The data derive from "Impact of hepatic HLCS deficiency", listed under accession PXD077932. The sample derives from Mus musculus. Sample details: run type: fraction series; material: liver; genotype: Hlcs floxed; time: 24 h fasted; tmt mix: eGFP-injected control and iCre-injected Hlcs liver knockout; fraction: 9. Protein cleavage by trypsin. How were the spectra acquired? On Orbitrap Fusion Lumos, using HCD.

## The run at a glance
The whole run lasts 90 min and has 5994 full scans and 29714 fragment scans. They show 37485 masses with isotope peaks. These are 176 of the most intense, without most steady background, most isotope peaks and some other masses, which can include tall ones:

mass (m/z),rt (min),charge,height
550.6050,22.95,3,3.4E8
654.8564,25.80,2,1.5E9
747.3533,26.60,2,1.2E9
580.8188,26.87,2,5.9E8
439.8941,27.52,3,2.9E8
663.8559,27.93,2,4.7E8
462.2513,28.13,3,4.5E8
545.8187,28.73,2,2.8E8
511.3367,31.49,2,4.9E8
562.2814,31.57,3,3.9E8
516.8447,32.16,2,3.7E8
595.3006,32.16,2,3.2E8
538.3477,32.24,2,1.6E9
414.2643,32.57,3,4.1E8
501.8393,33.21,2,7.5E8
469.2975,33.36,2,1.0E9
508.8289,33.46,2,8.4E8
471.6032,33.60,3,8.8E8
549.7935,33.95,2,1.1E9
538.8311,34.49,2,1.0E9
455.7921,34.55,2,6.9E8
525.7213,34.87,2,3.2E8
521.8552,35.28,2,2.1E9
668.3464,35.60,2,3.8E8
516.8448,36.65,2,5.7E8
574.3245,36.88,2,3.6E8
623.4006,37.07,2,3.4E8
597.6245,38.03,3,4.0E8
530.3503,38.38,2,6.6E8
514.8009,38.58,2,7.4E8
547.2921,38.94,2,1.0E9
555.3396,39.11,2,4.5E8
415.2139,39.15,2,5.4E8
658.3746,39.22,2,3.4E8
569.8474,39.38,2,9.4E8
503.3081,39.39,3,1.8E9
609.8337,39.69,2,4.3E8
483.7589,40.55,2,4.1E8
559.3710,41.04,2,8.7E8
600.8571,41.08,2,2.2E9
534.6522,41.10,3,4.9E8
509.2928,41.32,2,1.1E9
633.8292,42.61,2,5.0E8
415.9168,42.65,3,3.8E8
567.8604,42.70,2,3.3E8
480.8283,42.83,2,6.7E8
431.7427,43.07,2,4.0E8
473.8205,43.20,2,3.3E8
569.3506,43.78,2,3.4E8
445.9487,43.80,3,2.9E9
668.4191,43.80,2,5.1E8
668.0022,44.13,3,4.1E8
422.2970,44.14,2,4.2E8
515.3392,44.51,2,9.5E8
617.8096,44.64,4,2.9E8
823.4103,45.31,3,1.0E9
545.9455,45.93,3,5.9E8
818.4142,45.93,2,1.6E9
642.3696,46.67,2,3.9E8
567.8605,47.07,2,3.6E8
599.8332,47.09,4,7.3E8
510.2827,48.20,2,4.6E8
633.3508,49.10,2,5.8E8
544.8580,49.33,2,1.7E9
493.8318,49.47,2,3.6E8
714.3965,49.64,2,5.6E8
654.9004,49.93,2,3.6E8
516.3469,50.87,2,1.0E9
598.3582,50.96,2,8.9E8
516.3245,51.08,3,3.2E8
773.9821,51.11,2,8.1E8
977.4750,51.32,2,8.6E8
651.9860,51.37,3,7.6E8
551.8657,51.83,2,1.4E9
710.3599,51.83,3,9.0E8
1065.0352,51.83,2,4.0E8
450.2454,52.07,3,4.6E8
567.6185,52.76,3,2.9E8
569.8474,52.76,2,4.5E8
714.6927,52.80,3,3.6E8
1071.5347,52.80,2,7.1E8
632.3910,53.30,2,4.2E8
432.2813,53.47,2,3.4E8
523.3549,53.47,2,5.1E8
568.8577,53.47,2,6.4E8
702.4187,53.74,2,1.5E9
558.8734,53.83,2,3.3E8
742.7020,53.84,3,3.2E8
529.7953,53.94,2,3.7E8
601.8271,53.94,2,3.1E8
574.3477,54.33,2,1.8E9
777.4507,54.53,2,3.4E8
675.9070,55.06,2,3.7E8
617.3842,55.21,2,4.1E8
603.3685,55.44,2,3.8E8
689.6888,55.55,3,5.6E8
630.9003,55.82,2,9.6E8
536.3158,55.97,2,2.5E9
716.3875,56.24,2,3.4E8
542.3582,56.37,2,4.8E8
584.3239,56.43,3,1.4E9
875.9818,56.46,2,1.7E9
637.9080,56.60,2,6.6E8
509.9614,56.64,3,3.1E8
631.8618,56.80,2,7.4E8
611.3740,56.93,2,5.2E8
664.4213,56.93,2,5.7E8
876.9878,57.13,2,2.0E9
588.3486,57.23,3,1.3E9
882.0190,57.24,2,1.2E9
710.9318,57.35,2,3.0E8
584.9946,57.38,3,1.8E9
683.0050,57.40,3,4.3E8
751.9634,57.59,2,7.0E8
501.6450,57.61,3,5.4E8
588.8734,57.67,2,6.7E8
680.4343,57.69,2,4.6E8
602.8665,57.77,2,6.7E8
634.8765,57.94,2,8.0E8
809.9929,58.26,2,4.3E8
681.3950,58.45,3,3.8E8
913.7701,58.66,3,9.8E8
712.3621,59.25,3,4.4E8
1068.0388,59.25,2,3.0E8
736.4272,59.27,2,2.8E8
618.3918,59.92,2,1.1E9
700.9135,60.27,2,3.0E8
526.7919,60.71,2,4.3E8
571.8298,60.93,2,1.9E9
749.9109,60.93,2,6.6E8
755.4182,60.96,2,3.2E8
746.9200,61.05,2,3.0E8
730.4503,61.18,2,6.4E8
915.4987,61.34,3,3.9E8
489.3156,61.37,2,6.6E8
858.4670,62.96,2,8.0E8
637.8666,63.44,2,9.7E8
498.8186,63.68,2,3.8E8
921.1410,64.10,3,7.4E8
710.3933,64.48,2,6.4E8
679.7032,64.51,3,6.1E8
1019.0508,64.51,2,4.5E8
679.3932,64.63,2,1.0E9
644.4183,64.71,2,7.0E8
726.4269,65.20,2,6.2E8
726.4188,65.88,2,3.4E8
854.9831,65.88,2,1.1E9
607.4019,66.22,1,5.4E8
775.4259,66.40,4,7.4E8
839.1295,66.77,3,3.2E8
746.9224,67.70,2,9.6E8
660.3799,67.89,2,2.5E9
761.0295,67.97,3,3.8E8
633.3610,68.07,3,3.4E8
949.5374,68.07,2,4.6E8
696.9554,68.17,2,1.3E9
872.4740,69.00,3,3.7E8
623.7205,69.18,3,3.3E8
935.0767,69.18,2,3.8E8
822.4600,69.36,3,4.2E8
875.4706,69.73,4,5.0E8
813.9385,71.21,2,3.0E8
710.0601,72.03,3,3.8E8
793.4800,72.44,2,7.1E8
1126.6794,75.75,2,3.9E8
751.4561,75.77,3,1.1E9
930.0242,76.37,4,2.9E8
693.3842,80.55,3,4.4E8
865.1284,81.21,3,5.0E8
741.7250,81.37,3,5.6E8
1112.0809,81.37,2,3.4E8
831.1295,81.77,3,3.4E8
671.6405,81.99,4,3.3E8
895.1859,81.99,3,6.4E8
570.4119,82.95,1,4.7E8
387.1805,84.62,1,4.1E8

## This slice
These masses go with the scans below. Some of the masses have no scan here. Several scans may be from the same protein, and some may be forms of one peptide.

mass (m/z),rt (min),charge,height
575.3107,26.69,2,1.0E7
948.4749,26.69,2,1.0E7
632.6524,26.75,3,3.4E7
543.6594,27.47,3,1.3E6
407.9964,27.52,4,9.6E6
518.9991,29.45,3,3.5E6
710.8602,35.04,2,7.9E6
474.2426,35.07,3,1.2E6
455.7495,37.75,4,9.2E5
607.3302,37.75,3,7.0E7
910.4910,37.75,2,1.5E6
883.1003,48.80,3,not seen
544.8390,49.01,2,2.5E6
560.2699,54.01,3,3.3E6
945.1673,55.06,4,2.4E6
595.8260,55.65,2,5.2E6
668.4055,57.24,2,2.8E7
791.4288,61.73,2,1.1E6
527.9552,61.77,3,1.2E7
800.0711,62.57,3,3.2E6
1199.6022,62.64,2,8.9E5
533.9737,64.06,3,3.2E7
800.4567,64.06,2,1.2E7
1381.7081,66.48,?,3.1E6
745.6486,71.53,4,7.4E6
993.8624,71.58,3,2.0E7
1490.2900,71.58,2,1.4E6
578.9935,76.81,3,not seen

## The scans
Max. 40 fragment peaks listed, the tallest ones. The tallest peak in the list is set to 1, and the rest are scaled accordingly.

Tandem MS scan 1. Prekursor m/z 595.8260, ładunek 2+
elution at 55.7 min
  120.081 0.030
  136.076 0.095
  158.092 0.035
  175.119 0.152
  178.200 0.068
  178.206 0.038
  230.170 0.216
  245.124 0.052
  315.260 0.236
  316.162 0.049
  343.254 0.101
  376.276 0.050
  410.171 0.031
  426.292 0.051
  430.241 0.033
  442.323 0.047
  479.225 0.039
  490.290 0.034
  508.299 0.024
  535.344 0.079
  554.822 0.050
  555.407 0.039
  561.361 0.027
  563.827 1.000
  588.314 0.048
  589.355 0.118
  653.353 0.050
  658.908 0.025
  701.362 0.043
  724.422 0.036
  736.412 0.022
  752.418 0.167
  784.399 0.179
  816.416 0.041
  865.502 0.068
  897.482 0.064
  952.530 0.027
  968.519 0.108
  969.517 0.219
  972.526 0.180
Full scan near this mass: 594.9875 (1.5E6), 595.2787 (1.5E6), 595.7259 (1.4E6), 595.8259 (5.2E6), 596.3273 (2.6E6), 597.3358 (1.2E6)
Interpreted peaks:
- y1 +R, 175.119
- y5, 701.362
- b1 +(tmt)-I, 343.254
- b2 +M(ox), 490.290
- b3 +Y, 653.353
- b4 +Y, 816.416
- y1-NH3, 158.092
- y2-NH3, 245.124
- y6-CH4SO, 784.399
- b2-CH4SO, 426.292
- b3-CH4SO, 589.355
- b4-CH4SO, 752.418
- b5-CH4SO, 865.502
- b6-CH4SO, 952.530
- a1, 315.260
- parent-CH4SO++, 563.827
- Y immonium, 136.076
- intact tag, 230.170
Peptide: (tmt)-IM(ox)YYLSR (high, 99%)

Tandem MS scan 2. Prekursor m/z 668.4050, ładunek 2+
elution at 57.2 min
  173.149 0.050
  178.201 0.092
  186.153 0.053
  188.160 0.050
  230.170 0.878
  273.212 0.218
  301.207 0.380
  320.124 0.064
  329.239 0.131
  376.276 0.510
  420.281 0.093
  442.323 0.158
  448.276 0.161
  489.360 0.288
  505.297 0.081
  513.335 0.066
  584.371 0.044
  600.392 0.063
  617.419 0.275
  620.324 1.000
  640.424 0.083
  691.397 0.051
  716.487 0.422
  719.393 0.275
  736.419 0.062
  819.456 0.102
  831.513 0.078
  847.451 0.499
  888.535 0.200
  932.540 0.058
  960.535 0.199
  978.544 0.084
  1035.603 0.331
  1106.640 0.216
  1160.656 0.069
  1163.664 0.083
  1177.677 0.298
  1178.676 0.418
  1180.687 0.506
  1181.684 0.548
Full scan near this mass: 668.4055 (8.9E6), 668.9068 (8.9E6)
Interpreted peaks:
- y1 +K(tmt), 376.276
- y2 +L, 489.360
- y3 +Q, 617.419
- y4 +V, 716.487
- y5 +D, 831.513
- y6 +G, 888.535
- y7 +F, 1035.603
- b1 +(tmt)-A, 301.207
- b2 +F, 448.276
- b3 +G, 505.297
- b4 +D, 620.324
- b5 +V, 719.393
- b6 +Q, 847.451
- b7 +L, 960.535
- y3-NH3, 600.392
- a1, 273.212
- a2, 420.281
- a5, 691.397
- a6, 819.456
- a7, 932.540
- int. FGD, 320.124
- intact tag, 230.170
Peptide: (tmt)-AFGDVQLK(tmt) (high, 99%)

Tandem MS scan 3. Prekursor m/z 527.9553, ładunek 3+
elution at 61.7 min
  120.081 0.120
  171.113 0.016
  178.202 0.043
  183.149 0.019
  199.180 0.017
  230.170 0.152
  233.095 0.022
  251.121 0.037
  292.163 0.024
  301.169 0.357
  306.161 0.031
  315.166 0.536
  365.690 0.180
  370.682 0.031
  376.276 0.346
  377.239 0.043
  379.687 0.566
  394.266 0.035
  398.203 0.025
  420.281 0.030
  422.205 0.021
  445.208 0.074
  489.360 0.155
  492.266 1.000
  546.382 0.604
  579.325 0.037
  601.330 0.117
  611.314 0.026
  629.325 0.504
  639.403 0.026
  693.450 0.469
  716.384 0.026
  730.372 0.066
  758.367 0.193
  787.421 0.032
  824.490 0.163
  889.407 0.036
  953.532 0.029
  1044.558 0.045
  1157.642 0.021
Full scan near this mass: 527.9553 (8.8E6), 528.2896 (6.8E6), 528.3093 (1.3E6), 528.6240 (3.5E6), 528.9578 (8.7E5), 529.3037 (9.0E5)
Interpreted peaks:
- y1 +K(tmt), 376.276
- y2 +L, 489.360
- y3 +G, 546.382
- y4 +F, 693.450
- y5 +M, 824.490
- y6 +E, 953.532
- b1 +(tmt)-F, 377.239
- b2 +D, 492.266
- b3 +H, 629.325
- b3++, 315.166
- b4 +E, 758.367
- b4++, 379.687
- b5 +M, 889.407
- b5++, 445.208
- b3-H2O, 611.314
- b3-H2O++, 306.161
- b4-H2O++, 370.682
- a3, 601.330
- a4, 730.372
- int. GL, 171.113
- F immonium, 120.081
- intact tag, 230.170
Peptide: (tmt)-FDHEMFGLK(tmt) (high, 99%)

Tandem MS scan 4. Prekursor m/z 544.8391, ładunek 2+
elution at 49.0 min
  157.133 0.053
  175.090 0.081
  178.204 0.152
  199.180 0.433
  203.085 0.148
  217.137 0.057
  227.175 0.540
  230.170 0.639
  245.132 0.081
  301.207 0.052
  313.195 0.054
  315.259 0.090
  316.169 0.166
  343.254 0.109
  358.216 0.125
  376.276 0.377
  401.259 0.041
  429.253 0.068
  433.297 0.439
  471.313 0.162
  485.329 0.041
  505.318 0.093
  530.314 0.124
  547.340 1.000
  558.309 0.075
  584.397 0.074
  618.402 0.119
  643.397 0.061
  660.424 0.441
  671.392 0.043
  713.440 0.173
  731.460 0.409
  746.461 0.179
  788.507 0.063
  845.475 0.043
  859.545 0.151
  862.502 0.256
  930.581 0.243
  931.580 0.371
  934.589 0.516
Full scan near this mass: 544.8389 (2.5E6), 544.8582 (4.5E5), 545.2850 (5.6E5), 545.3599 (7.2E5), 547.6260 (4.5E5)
Interpreted peaks:
- y1 +K(tmt), 376.276
- y2 +G, 433.297
- y3 +N, 547.340
- y4 +I, 660.424
- y5 +A, 731.460
- y6 +M, 862.502
- b2 +IL, 227.175
- b3 +M, 358.216
- b4 +A, 429.253
- y3-NH3, 530.314
- y4-NH3, 643.397
- y6-NH3, 845.475
- a2, 199.180
- a4, 401.259
- int. MA-CO, 175.090
- int. MA, 203.085
- int. LM-CO, 217.137
- int. LM, 245.132
- int. LMA, 316.169
- intact tag, 230.170
Peptide: ILMAINGK(tmt) (high, 99%)

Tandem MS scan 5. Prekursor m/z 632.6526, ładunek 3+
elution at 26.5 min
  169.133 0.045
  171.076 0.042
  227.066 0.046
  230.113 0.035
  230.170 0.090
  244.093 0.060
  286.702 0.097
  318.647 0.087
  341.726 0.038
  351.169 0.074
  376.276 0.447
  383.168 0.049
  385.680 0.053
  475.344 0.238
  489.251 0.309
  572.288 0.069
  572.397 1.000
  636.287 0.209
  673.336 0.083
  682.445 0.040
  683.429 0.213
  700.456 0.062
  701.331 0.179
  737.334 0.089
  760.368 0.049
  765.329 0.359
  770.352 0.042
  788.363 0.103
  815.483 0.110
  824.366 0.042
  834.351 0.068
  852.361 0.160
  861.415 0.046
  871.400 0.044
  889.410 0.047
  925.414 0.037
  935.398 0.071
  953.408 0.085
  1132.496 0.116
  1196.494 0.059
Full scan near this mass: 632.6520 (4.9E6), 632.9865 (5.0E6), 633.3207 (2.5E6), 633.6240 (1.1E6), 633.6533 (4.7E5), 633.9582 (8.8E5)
Interpreted peaks:
- y1 +K(tmt), 376.276
- y2 +V, 475.344
- y3 +P, 572.397
- y3++, 286.702
- y4 +Q, 700.456
- y5 +D, 815.483
- b3 +(tmt)-GSD, 489.251
- b4 +M(ox), 636.287
- b5 +E, 765.329
- b6 +S, 852.361
- b7 +T, 953.408
- b9 +QD, 1196.494
- y4-H2O, 682.445
- y4-NH3, 683.429
- b4-CH4SO, 572.288
- b5-CH4SO, 701.331
- b6-CH4SO, 788.363
- b6-H2O, 834.351
- b7-CH4SO, 889.410
- b7-H2O, 935.398
- b9-CH4SO, 1132.496
- a5, 737.334
- a6, 824.366
- a7, 925.414
- int. TQ, 230.113
- int. QD, 244.093
- intact tag, 230.170
Peptide: (tmt)-GSDM(ox)ESTQDQPVK(tmt) (high, 99%)

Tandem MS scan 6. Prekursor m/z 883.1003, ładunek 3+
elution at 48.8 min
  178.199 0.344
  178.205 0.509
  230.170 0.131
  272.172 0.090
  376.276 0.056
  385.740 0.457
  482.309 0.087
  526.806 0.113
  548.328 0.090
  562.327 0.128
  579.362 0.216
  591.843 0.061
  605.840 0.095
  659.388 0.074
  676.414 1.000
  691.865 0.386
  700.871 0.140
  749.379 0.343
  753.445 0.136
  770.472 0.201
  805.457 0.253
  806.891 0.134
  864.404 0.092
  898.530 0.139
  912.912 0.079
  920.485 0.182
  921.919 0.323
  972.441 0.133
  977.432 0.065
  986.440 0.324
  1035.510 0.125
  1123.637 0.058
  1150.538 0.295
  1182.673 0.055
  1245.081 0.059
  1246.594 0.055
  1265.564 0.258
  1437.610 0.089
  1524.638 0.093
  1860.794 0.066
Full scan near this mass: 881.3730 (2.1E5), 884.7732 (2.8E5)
Interpreted peaks:
- y2 +PR, 272.172
- y4 +PL, 482.309
- y5 +P, 579.362
- y6 +P, 676.414
- y7 +E, 805.457
- y8 +D, 920.485
- y9 +D, 1035.510
- y10 +D, 1150.538
- y11 +N(deam), 1265.564
- y13 +GD, 1437.610
- y14 +S, 1524.638
- b5, 770.472
- b5++, 385.740
- b6 +Q, 898.530
- b8++ +PG, 526.806
- b9 +A, 1123.637
- b9++, 562.327
- b10++ +S, 605.840
- b12++ +GD, 691.865
- b13++ +N(deam), 749.379
- b14++ +D, 806.891
- b15++ +D, 864.404
- b16++ +D, 921.919
- b17++ +E, 986.440
- y6-NH3, 659.388
- y18-NH3, 1860.794
- b5-NH3, 753.445
- b16-H2O++, 912.912
- b17-H2O++, 977.432
- intact tag, 230.170
Peptide: (tmt)-IVRGDQPGASGDN(deam)DDDEPPPLPR (high, 99%)

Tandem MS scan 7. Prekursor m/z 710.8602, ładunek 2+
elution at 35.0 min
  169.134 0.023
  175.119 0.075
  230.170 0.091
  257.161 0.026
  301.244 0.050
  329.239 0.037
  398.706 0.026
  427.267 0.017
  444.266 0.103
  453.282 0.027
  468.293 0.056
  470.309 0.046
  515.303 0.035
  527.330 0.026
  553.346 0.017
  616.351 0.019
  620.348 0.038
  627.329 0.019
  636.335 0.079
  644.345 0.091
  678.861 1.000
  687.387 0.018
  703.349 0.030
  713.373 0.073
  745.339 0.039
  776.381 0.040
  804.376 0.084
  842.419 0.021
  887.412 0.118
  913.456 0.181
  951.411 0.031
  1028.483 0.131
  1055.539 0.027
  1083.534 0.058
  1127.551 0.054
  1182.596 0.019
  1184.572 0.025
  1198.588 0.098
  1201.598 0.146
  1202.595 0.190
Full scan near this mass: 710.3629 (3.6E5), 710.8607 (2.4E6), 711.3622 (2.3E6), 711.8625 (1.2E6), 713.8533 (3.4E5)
Interpreted peaks:
- y1 +R, 175.119
- y4 +PVV, 470.309
- b1 +(tmt)-V, 329.239
- b2 +D, 444.266
- b3 +A, 515.303
- b4 +E, 644.345
- b5 +C(cam), 804.376
- b6 +M(ox), 951.411
- y2-NH3, 257.161
- y4-NH3, 453.282
- y5-CH4SO, 553.346
- y6-CH4SO, 713.373
- y7-CH4SO, 842.419
- y8-CH4SO, 913.456
- y9-CH4SO, 1028.483
- b6-CH4SO, 887.412
- b8-CH4SO, 1083.534
- b9-CH4SO, 1182.596
- a1, 301.244
- a4, 616.351
- a5, 776.381
- parent-CH4SO++, 678.861
- intact tag, 230.170
Peptide: (tmt)-VDAEC(cam)M(ox)PVVR (high, 99%)

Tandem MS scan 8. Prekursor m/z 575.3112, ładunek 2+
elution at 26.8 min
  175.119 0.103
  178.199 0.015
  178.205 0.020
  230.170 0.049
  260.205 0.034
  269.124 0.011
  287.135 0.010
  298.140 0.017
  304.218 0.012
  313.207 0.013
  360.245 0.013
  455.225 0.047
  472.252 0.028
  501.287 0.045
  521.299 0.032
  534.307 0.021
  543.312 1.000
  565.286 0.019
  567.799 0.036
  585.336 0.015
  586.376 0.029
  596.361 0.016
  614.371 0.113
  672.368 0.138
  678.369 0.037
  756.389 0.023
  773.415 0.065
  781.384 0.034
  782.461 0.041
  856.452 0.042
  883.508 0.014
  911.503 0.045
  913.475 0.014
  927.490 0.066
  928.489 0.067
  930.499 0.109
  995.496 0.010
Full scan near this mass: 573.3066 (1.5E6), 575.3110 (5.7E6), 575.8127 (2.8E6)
Interpreted peaks:
- y1 +R, 175.119
- y4 +PAE, 472.252
- y5 +L, 585.336
- y6 +S, 672.368
- y7 +T, 773.415
- b3 +(tmt)-M(ox)TS, 565.286
- b4 +L, 678.369
- y2-NH3, 287.135
- y4-NH3, 455.225
- y7-NH3, 756.389
- b3-CH4SO, 501.287
- b4-CH4SO, 614.371
- b6-CH4SO, 782.461
- b7-CH4SO, 911.503
- parent-CH4SO++, 543.312
- int. PAE, 298.140
- intact tag, 230.170
Peptide: (tmt)-M(ox)TSLPAER (high, 99%)

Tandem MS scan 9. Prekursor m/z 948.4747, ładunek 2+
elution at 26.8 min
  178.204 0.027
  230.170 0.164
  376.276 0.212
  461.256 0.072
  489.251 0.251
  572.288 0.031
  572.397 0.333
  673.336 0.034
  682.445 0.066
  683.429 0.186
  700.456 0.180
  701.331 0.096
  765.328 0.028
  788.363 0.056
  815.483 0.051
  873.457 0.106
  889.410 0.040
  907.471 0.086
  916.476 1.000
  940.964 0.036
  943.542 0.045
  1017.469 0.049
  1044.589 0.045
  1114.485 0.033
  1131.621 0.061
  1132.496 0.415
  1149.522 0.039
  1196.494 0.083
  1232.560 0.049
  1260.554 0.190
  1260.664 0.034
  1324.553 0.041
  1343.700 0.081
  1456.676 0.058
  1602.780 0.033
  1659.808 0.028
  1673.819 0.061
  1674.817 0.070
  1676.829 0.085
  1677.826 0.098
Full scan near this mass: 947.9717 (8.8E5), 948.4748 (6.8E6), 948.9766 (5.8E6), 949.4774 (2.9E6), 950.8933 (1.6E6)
The same neutral mass as scan 5, in a different charge state and at about the same time. The peaks in common include that scan's b3, b5, b9, y1, y3, y4 and y5.
Interpreted peaks:
- y1 +K(tmt), 376.276
- y3 +PV, 572.397
- y4 +Q, 700.456
- y5 +D, 815.483
- y6 +Q, 943.542
- y7 +T, 1044.589
- y8 +S, 1131.621
- y9 +E, 1260.664
- b3 +(tmt)-GSD, 489.251
- b5 +M(ox)E, 765.328
- b9, 1196.494
- b10 +Q, 1324.553
- y4-H2O, 682.445
- y4-NH3, 683.429
- y10-CH4SO, 1343.700
- b4-CH4SO, 572.288
- b5-CH4SO, 701.331
- b6-CH4SO, 788.363
- b7-CH4SO, 889.410
- b8-CH4SO, 1017.469
- b9-CH4SO, 1132.496
- b10-CH4SO, 1260.554
- b12-CH4SO, 1456.676
- a3, 461.256
- parent-CH4SO++, 916.476
- intact tag, 230.170
Peptide: (tmt)-GSDM(ox)ESTQDQPVK(tmt) (high, 99%)

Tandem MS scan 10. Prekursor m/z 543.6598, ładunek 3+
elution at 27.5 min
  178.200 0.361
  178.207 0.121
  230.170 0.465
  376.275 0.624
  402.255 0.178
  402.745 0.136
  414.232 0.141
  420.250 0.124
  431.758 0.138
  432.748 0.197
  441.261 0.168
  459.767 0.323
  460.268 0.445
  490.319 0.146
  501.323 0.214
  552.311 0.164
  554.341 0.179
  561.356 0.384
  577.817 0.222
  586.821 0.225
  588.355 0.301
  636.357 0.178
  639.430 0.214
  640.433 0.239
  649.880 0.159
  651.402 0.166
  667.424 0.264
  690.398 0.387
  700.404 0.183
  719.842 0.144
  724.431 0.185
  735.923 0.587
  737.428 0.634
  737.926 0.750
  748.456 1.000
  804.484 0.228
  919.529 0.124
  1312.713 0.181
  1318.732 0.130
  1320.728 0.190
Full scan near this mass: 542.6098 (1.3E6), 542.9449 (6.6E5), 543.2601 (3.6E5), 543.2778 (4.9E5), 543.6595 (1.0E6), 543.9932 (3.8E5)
Interpreted peaks:
- y1 +K(tmt), 376.275
- y4 +GAF, 651.402
- y5 +P, 748.456
- y10++, 649.880
- b2 +(tmt)-TA, 402.255
- b3 +V, 501.323
- b4 +S, 588.355
- b6++ +HR, 441.261
- b6-NH3++, 432.748
- intact tag, 230.170
Peptide: (tmt)-TAVSHRPGAFK(tmt) (high, 99%)

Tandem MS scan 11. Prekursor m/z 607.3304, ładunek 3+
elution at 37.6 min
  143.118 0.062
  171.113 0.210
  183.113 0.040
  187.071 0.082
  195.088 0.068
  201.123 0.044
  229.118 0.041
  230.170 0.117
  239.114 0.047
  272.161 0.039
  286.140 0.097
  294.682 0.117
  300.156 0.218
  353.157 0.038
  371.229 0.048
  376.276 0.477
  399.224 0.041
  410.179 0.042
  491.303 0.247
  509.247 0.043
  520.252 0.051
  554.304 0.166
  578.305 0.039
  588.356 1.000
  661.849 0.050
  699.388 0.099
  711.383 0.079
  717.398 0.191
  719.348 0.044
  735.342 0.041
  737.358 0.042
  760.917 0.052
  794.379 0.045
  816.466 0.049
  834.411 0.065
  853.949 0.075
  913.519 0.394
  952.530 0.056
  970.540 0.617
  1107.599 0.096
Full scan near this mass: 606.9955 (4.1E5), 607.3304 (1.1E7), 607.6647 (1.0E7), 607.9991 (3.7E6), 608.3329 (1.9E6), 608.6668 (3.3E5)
Interpreted peaks:
- y1 +K(tmt), 376.276
- y2 +D, 491.303
- y3 +P, 588.356
- y3++, 294.682
- y4 +E, 717.398
- y5 +V, 816.466
- y6 +P, 913.519
- y7 +G, 970.540
- y8 +H, 1107.599
- y8++, 554.304
- y10++ +NT, 661.849
- y11++ +V, 711.383
- y12++ +V, 760.917
- y14++ +GE, 853.949
- b2 +LG, 171.113
- b3 +E, 300.156
- b4 +V, 399.224
- y4-H2O, 699.388
- y7-H2O, 952.530
- a2, 143.118
- a3, 272.161
- a4, 371.229
- int. GE, 187.071
- int. HG, 195.088
- int. EV-CO, 201.123
- int. EV, 229.118
- int. TH, 239.114
- int. GEV, 286.140
- int. NTH, 353.157
- int. NTHG, 410.179
- intact tag, 230.170
Peptide: LGEVVNTHGPVEPDK(tmt) (high, 99%)

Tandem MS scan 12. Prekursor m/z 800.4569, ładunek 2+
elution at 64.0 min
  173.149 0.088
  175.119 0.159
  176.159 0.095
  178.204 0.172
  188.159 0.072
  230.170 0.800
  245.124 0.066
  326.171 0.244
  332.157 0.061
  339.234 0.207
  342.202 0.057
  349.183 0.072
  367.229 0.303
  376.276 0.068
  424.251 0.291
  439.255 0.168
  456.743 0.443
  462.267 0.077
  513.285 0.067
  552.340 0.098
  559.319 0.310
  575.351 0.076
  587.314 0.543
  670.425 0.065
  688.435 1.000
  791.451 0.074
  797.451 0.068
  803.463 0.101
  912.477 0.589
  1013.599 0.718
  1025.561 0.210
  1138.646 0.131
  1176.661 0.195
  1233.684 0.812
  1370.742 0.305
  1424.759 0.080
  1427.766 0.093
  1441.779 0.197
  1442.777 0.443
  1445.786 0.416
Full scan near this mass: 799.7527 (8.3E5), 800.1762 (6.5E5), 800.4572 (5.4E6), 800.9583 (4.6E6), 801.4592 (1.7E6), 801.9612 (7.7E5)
Interpreted peaks:
- y1 +R, 175.119
- y3 +SS, 349.183
- y4 +L, 462.267
- y5 +L, 575.351
- y6 +L, 688.435
- y7 +D, 803.463
- y9 +PI, 1013.599
- y10 +Y, 1176.661
- y11 +G, 1233.684
- b1 +(tmt)-H, 367.229
- b2 +G, 424.251
- b3 +Y, 587.314
- b5 +PI, 797.451
- b6 +D, 912.477
- b6++, 456.743
- b7 +L, 1025.561
- b7++, 513.285
- b8 +L, 1138.646
- y2-NH3, 245.124
- y3-NH3, 332.157
- y6-H2O, 670.425
- a1, 339.234
- a3, 559.319
- parent-H2O++, 791.451
- int. PID, 326.171
- int. IDL, 342.202
- int. PIDL, 439.255
- int. PIDLL, 552.340
- intact tag, 230.170
Peptide: (tmt)-HGYPIDLLLSSR (high, 99%)

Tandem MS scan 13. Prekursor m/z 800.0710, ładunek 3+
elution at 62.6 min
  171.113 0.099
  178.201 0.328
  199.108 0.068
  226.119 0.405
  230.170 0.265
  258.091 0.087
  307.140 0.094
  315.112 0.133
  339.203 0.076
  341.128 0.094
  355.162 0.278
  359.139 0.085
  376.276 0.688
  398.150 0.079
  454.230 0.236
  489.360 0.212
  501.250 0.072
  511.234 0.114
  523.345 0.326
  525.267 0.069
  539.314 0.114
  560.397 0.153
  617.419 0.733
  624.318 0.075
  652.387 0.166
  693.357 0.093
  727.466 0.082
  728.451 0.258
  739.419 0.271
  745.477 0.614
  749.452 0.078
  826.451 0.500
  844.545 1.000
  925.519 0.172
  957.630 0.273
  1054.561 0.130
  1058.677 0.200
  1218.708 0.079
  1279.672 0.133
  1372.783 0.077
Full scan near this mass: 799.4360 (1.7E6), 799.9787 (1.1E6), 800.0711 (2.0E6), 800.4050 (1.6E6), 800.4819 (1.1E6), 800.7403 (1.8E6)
Interpreted peaks:
- y1 +K(tmt), 376.276
- y2 +F, 523.345
- y3 +E, 652.387
- y4 +S, 739.419
- y5 +S, 826.451
- y6 +V, 925.519
- y7 +E, 1054.561
- y9 +PQ, 1279.672
- int. PQL, 339.203
- int. PQE, 355.162
- int. PQLD, 454.230
- int. PQLDA, 525.267
- intact tag, 230.170
Peptide: (ac)-ADPTPQLDAPAPQEVSSEFK(tmt) (fairly high, 90%)

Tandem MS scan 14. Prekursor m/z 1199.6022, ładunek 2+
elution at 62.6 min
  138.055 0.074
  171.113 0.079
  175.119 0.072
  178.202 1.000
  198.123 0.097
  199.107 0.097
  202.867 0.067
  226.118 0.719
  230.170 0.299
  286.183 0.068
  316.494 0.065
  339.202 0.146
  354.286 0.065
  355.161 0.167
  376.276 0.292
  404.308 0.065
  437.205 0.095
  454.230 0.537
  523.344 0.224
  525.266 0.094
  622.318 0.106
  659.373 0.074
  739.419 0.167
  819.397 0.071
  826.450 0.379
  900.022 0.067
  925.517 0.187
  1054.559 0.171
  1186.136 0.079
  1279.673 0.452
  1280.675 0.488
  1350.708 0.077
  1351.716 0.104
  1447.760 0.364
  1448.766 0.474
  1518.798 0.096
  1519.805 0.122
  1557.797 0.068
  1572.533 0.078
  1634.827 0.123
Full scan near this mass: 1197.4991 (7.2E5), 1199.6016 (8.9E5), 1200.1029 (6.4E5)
The same neutral mass as scan 13, in a different charge state and at about the same time. Recurring here: that scan's y1, y2, y4, y5, y6, y7 and y9.
Interpreted peaks:
- y1 +K(tmt), 376.276
- y2 +F, 523.344
- y4 +SE, 739.419
- y5 +S, 826.450
- y6 +V, 925.517
- y7 +E, 1054.559
- y9 +PQ, 1279.673
- y10 +A, 1350.708
- y11 +P, 1447.760
- y12 +A, 1518.798
- int. PQL, 339.202
- int. PQE, 355.161
- int. PQLD, 454.230
- int. PQLDA, 525.266
- int. PQLDAP, 622.318
- intact tag, 230.170
- y9 iso1, 1280.675
- y10 iso1, 1351.716
- y11 iso1, 1448.766
- y12 iso1, 1519.805
Peptide: (ac)-ADPTPQLDAPAPQEVSSEFK(tmt) (high, 99%)

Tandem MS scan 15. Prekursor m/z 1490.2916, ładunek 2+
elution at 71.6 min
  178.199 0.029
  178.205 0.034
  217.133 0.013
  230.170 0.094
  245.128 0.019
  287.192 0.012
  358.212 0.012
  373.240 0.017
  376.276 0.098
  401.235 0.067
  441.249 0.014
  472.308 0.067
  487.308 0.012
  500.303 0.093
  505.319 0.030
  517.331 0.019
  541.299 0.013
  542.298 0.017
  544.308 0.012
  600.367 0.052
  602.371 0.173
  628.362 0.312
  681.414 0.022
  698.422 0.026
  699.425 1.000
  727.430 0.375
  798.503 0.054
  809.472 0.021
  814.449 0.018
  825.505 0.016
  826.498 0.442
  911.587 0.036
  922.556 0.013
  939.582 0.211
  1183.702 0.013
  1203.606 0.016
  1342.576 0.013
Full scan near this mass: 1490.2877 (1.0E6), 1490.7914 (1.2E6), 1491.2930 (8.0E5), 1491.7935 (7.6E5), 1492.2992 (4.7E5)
Interpreted peaks:
- y1 +K(tmt), 376.276
- y2 +E, 505.319
- y3 +P, 602.371
- y4 +P, 699.425
- y5 +D, 814.449
- y9, 1203.606
- b1 +(tmt)-G, 287.192
- b2 +N, 401.235
- b3 +V, 500.303
- b4 +Q, 628.362
- b5 +V, 727.430
- b6 +V, 826.498
- b7 +I, 939.582
- b9 +PF, 1183.702
- y2-H2O, 487.308
- y4-H2O, 681.414
- b6-NH3, 809.472
- b7-NH3, 922.556
- a2, 373.240
- a3, 472.308
- a4, 600.367
- a6, 798.503
- a7, 911.587
- int. PF-CO, 217.133
- int. PF, 245.128
- int. IPF, 358.212
- int. NVQV, 441.249
- intact tag, 230.170
Peptide: (tmt)-GNVQVVIPFLTESYSSSQDPPEK(tmt) (high, 99%)

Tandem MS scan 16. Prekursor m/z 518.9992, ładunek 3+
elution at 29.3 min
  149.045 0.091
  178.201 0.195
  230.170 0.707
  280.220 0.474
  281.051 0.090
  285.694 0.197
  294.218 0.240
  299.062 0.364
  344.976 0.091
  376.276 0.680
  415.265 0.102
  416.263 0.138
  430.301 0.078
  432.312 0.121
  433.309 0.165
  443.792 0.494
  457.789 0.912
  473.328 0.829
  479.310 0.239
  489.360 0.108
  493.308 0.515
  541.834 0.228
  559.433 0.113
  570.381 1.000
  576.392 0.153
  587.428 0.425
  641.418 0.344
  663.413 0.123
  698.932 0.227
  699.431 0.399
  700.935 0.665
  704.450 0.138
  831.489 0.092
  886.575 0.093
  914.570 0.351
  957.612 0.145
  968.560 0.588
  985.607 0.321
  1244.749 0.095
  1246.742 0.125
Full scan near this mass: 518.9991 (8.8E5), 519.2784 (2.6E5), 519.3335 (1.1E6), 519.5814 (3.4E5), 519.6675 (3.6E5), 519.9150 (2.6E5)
Interpreted peaks:
- y1 +K(tmt), 376.276
- y2 +P, 473.328
- y3 +P, 570.381
- y3++, 285.694
- y4 +A, 641.418
- y7 +PTE, 968.560
- b1 +(tmt)-K(tmt), 587.428
- b1++, 294.218
- b4 +PTE, 914.570
- b4++, 457.789
- b5 +A, 985.607
- b5++, 493.308
- b6++ +P, 541.834
- a1, 559.433
- a4, 886.575
- a5, 957.612
- intact tag, 230.170
Peptide: (tmt)-K(tmt)PTEAPPK(tmt) (high, 99%)

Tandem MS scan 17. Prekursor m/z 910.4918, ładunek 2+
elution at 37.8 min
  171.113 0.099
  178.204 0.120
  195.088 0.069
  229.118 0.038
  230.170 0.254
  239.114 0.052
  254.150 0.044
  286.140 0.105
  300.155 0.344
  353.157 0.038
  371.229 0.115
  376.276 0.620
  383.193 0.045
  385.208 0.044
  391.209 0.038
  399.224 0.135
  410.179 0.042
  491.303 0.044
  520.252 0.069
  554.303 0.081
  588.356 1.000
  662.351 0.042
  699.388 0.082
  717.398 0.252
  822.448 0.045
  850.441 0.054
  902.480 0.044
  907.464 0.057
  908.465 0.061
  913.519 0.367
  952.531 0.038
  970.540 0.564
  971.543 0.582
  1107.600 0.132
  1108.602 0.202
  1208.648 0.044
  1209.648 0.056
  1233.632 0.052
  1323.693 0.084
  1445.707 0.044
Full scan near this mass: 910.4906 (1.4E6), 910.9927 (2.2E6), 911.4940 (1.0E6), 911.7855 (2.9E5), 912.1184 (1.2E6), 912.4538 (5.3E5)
The same neutral mass as scan 11, at another charge and at about the same time. Shared peaks include scan 11's y1, y2, y3, y4, y6, y7, y8 and y8++.
Interpreted peaks:
- y1 +K(tmt), 376.276
- y2 +D, 491.303
- y3 +P, 588.356
- y4 +E, 717.398
- y6 +PV, 913.519
- y7 +G, 970.540
- y8 +H, 1107.600
- y8++, 554.303
- y9 +T, 1208.648
- b2 +LG, 171.113
- b3 +E, 300.155
- b4 +V, 399.224
- b8, 850.441
- b9 +G, 907.464
- y4-H2O, 699.388
- y7-H2O, 952.531
- a4, 371.229
- a8, 822.448
- int. HG, 195.088
- int. EV, 229.118
- int. TH, 239.114
- int. GPV, 254.150
- int. GEV, 286.140
- int. NTH, 353.157
- int. GPVE, 383.193
- int. GEVV, 385.208
- int. HGPV, 391.209
- int. NTHG, 410.179
- intact tag, 230.170
- b9 iso1, 908.465
- y7 iso1, 971.543
- y9 iso1, 1209.648
Peptide: LGEVVNTHGPVEPDK(tmt) (high, 99%)

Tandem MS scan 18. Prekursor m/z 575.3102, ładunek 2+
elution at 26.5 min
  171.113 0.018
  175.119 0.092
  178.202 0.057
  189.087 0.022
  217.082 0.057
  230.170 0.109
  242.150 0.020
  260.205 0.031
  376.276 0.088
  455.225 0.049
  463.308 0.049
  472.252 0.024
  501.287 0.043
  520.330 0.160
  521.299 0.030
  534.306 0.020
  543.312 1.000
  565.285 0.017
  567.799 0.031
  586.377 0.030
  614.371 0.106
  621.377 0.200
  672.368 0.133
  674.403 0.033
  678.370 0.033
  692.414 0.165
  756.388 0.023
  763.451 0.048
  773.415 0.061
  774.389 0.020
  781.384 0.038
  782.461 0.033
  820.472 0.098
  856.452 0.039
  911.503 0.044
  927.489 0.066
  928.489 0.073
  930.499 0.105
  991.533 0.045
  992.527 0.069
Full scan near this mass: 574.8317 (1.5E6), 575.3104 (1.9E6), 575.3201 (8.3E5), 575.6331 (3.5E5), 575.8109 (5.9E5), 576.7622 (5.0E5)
Same precursor as scan 8 and at about the same time. Recurring here: that scan's b3, b4, y1, y4, y6 and y7.
Interpreted peaks:
- y1 +R, 175.119
- y4 +PAE, 472.252
- y6 +SL, 672.368
- y7 +T, 773.415
- b3 +(tmt)-M(ox)TS, 565.285
- b4 +L, 678.370
- y4-NH3, 455.225
- y7-NH3, 756.388
- b3-CH4SO, 501.287
- b4-CH4SO, 614.371
- b6-CH4SO, 782.461
- b7-CH4SO, 911.503
- parent-CH4SO++, 543.312
- intact tag, 230.170
Peptide: (tmt)-M(ox)TSLPAER (fairly high, 90%)

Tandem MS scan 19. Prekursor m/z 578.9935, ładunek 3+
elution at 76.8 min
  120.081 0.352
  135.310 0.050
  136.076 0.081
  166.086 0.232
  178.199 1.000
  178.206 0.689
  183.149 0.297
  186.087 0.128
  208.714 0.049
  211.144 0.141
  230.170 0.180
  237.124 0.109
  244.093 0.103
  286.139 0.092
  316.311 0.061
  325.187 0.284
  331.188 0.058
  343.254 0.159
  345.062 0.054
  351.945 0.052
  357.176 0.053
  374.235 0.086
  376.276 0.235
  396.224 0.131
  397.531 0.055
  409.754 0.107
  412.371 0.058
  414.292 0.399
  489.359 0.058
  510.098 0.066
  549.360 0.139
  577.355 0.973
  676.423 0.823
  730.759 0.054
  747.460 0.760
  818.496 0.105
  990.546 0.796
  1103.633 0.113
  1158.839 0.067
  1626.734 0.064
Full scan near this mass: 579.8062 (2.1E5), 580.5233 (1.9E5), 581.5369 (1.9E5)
Interpreted peaks:
- y1 +F, 166.086
- y2 +A, 237.124
- b1 +(tmt)-L, 343.254
- b2 +A, 414.292
- b3 +Y, 577.355
- b4 +V, 676.423
- b5 +A, 747.460
- b6 +A, 818.496
- b8 +GD, 990.546
- b9 +L, 1103.633
- a3, 549.360
- int. PI-CO, 183.149
- int. NA, 186.087
- int. PI, 211.144
- int. AGD, 244.093
- int. GDL, 286.139
- int. PIN, 325.187
- int. AGDL, 357.176
- int. APIN, 396.224
- F immonium, 120.081
- Y immonium, 136.076
- intact tag, 230.170
Peptide: (tmt)-LAYVAAGDLAPINAF (high, 99%)

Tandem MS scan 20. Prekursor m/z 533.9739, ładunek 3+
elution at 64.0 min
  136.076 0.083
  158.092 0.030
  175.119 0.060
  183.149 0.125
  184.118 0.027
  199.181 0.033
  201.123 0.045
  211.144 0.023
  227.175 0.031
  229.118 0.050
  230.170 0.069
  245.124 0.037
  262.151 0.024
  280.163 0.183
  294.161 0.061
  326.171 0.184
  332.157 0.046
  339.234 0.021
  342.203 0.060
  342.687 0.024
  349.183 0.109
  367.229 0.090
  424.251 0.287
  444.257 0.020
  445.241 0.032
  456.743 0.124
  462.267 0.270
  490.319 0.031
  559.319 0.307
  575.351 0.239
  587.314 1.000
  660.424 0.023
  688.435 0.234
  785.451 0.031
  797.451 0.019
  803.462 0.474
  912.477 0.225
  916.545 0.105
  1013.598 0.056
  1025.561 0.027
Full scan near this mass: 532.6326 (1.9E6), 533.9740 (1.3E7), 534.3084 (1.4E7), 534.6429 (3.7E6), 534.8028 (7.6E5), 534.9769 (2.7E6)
Same neutral mass as scan 12, at another charge and at about the same time. Recurring here: that scan's b7, y1, y3, y4, y5, y6, y7 and y9.
Interpreted peaks:
- y1 +R, 175.119
- y2 +S, 262.151
- y3 +S, 349.183
- y4 +L, 462.267
- y5 +L, 575.351
- y6 +L, 688.435
- y7 +D, 803.462
- y8 +I, 916.545
- y9 +P, 1013.598
- b1 +(tmt)-H, 367.229
- b1++, 184.118
- b2 +G, 424.251
- b3 +Y, 587.314
- b3++, 294.161
- b4++ +P, 342.687
- b5 +I, 797.451
- b6 +D, 912.477
- b6++, 456.743
- b7 +L, 1025.561
- y1-NH3, 158.092
- y2-NH3, 245.124
- y3-NH3, 332.157
- y4-H2O, 444.257
- y4-NH3, 445.241
- y7-H2O, 785.451
- a1, 339.234
- a3, 559.319
- int. PI-CO, 183.149
- int. LL-CO, 199.181
- int. LS, 201.123
- int. PI, 211.144
- int. LL, 227.175
- int. ID, 229.118
- int. PID, 326.171
- int. IDL, 342.203
- Y immonium, 136.076
- intact tag, 230.170
Peptide: (tmt)-HGYPIDLLLSSR (high, 99%)

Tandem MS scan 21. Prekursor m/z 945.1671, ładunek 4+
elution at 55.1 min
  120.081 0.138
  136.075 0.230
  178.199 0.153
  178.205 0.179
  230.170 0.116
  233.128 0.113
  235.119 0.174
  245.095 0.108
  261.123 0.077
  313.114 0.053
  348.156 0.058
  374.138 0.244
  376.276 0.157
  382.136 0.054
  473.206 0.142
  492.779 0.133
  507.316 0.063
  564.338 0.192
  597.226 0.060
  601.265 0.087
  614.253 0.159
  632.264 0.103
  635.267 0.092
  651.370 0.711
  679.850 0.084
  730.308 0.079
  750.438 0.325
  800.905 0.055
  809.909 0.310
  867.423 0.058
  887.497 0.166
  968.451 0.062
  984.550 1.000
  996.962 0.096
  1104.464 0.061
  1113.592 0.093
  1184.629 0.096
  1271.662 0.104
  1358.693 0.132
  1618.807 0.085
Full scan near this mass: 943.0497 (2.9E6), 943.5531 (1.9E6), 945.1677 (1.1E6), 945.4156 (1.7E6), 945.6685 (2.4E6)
Interpreted peaks:
- y1 +K(tmt), 376.276
- y2 +M, 507.316
- y3 +G, 564.338
- y4 +S, 651.370
- y5 +V, 750.438
- y6 +H, 887.497
- y7 +P, 984.550
- y7++, 492.779
- y8 +E, 1113.592
- y9 +A, 1184.629
- y10 +S, 1271.662
- y11 +S, 1358.693
- y11++, 679.850
- y13 +PY, 1618.807
- y13++, 809.909
- y14++ +D, 867.423
- y16++ +SD, 968.451
- y17++ +G, 996.962
- b7, 632.264
- b11, 1104.464
- y13-H2O++, 800.905
- b4-NH3, 313.114
- b7-H2O, 614.253
- int. PY-CO, 233.128
- int. PH, 235.119
- int. PM(ox), 245.095
- int. PY, 261.123
- int. PYS, 348.156
- int. PM(ox)E, 374.138
- int. PM(ox)EV, 473.206
- int. PM(ox)EVQ, 601.265
- int. PYSSAE, 635.267
- int. PM(ox)EVQE, 730.308
- F immonium, 120.081
- Y immonium, 136.075
- intact tag, 230.170
Peptide: QGSGSSQPM(ox)EVQEGYGFGSDDPYSSAEPHVSGMK(tmt) (fairly high, 95%)

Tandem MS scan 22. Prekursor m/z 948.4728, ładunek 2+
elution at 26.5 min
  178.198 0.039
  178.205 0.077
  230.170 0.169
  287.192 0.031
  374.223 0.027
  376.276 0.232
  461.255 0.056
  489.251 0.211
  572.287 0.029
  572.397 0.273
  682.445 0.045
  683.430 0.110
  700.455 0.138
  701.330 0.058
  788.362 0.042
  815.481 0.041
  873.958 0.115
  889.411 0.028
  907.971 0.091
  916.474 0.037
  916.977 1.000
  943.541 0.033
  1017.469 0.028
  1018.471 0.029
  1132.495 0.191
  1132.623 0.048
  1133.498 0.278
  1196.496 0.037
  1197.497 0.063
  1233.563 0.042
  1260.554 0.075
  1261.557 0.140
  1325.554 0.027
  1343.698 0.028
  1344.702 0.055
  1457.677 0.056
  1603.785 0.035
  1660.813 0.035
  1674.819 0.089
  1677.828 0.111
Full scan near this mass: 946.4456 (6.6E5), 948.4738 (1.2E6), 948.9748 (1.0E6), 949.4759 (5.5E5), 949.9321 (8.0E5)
The same precursor as scan 9 and at about the same time. Shared peaks include that scan's b3, b9, y1, y3, y4, y5 and y6.
Interpreted peaks:
- y1 +K(tmt), 376.276
- y3 +PV, 572.397
- y4 +Q, 700.455
- y5 +D, 815.481
- y6 +Q, 943.541
- b1 +(tmt)-G, 287.192
- b2 +S, 374.223
- b3 +D, 489.251
- b9, 1196.496
- y4-H2O, 682.445
- y4-NH3, 683.430
- y10-CH4SO, 1343.698
- b4-CH4SO, 572.287
- b5-CH4SO, 701.330
- b6-CH4SO, 788.362
- b7-CH4SO, 889.411
- b8-CH4SO, 1017.469
- b9-CH4SO, 1132.495
- b10-CH4SO, 1260.554
- a3, 461.255
- parent-CH4SO++, 916.474
- intact tag, 230.170
- b8-CH4SO iso1, 1018.471
Peptide: (tmt)-GSDM(ox)ESTQDQPVK(tmt) (high, 99%)

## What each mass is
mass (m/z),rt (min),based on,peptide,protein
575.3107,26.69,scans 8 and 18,(tmt)-M(ox)TSLPAER,Nmt1
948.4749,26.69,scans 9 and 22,(tmt)-GSDM(ox)ESTQDQPVK(tmt),Nmt1
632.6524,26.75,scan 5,(tmt)-GSDM(ox)ESTQDQPVK(tmt),Nmt1
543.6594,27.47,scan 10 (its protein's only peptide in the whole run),(tmt)-TAVSHRPGAFK(tmt),Mydgf (rests on one peptide)
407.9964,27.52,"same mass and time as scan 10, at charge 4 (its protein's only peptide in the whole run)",(tmt)-TAVSHRPGAFK(tmt),Mydgf (rests on one peptide)
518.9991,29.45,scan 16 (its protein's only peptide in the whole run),(tmt)-K(tmt)PTEAPPK(tmt),Cd74 (rests on one peptide)
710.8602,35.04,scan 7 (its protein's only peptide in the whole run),(tmt)-VDAEC(cam)M(ox)PVVR,Lgals3bp (rests on one peptide)
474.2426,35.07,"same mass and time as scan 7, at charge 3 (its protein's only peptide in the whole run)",(tmt)-VDAEC(cam)M(ox)PVVR,Lgals3bp (rests on one peptide)
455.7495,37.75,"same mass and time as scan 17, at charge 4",LGEVVNTHGPVEPDK(tmt),Nmt1
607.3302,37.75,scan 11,LGEVVNTHGPVEPDK(tmt),Nmt1
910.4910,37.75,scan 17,LGEVVNTHGPVEPDK(tmt),Nmt1
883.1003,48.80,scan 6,(tmt)-IVRGDQPGASGDN(deam)DDDEPPPLPR,Pgrmc1
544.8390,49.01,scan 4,ILMAINGK(tmt),Pgrmc1
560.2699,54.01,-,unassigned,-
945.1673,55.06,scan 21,QGSGSSQPM(ox)EVQEGYGFGSDDPYSSAEPHVSGMK(tmt),Trim28
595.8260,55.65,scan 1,(tmt)-IM(ox)YYLSR,Fmo5
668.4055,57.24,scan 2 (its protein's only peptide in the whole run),(tmt)-AFGDVQLK(tmt),Pdp2 (rests on one peptide)
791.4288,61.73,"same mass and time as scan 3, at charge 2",(tmt)-FDHEMFGLK(tmt),Fmo5
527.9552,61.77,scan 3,(tmt)-FDHEMFGLK(tmt),Fmo5
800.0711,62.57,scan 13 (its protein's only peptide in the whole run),(ac)-ADPTPQLDAPAPQEVSSEFK(tmt),Slc4a1ap (rests on one peptide)
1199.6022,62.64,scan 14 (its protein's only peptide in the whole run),(ac)-ADPTPQLDAPAPQEVSSEFK(tmt),Slc4a1ap (rests on one peptide)
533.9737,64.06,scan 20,(tmt)-HGYPIDLLLSSR,Fmo5
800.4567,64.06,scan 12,(tmt)-HGYPIDLLLSSR,Fmo5
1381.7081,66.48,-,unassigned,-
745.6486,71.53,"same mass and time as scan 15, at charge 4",(tmt)-GNVQVVIPFLTESYSSSQDPPEK(tmt),Uba1
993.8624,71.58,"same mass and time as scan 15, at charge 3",(tmt)-GNVQVVIPFLTESYSSSQDPPEK(tmt),Uba1
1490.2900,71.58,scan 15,(tmt)-GNVQVVIPFLTESYSSSQDPPEK(tmt),Uba1
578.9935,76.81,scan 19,(tmt)-LAYVAAGDLAPINAF,Uba1

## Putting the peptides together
- Scans 1, 3, 12 and 20: 3 peptides of Flavin-containing monooxygenase 5 (Fmo5, P97872). These scans cover residues 228-246 and 265-273 of its 533 residues.
- Scans 4 and 6: 2 peptides of Membrane-associated progesterone receptor component 1 (Pgrmc1, O55022). These scans cover residues 45-67 and 89-96 of its 195 residues.
- Scans 5, 8, 9, 11, 17, 18 and 22: 3 peptides of Glycylpeptide N-tetradecanoyltransferase 1 (Nmt1, O70310). These scans cover residues 68-88 and 128-142 of its 496 residues.
- Scans 15 and 19: 2 peptides of Ubiquitin-like modifier-activating enzyme 1 (Uba1, Q02053). These scans cover residues 386-400 and 605-627 of its 1058 residues.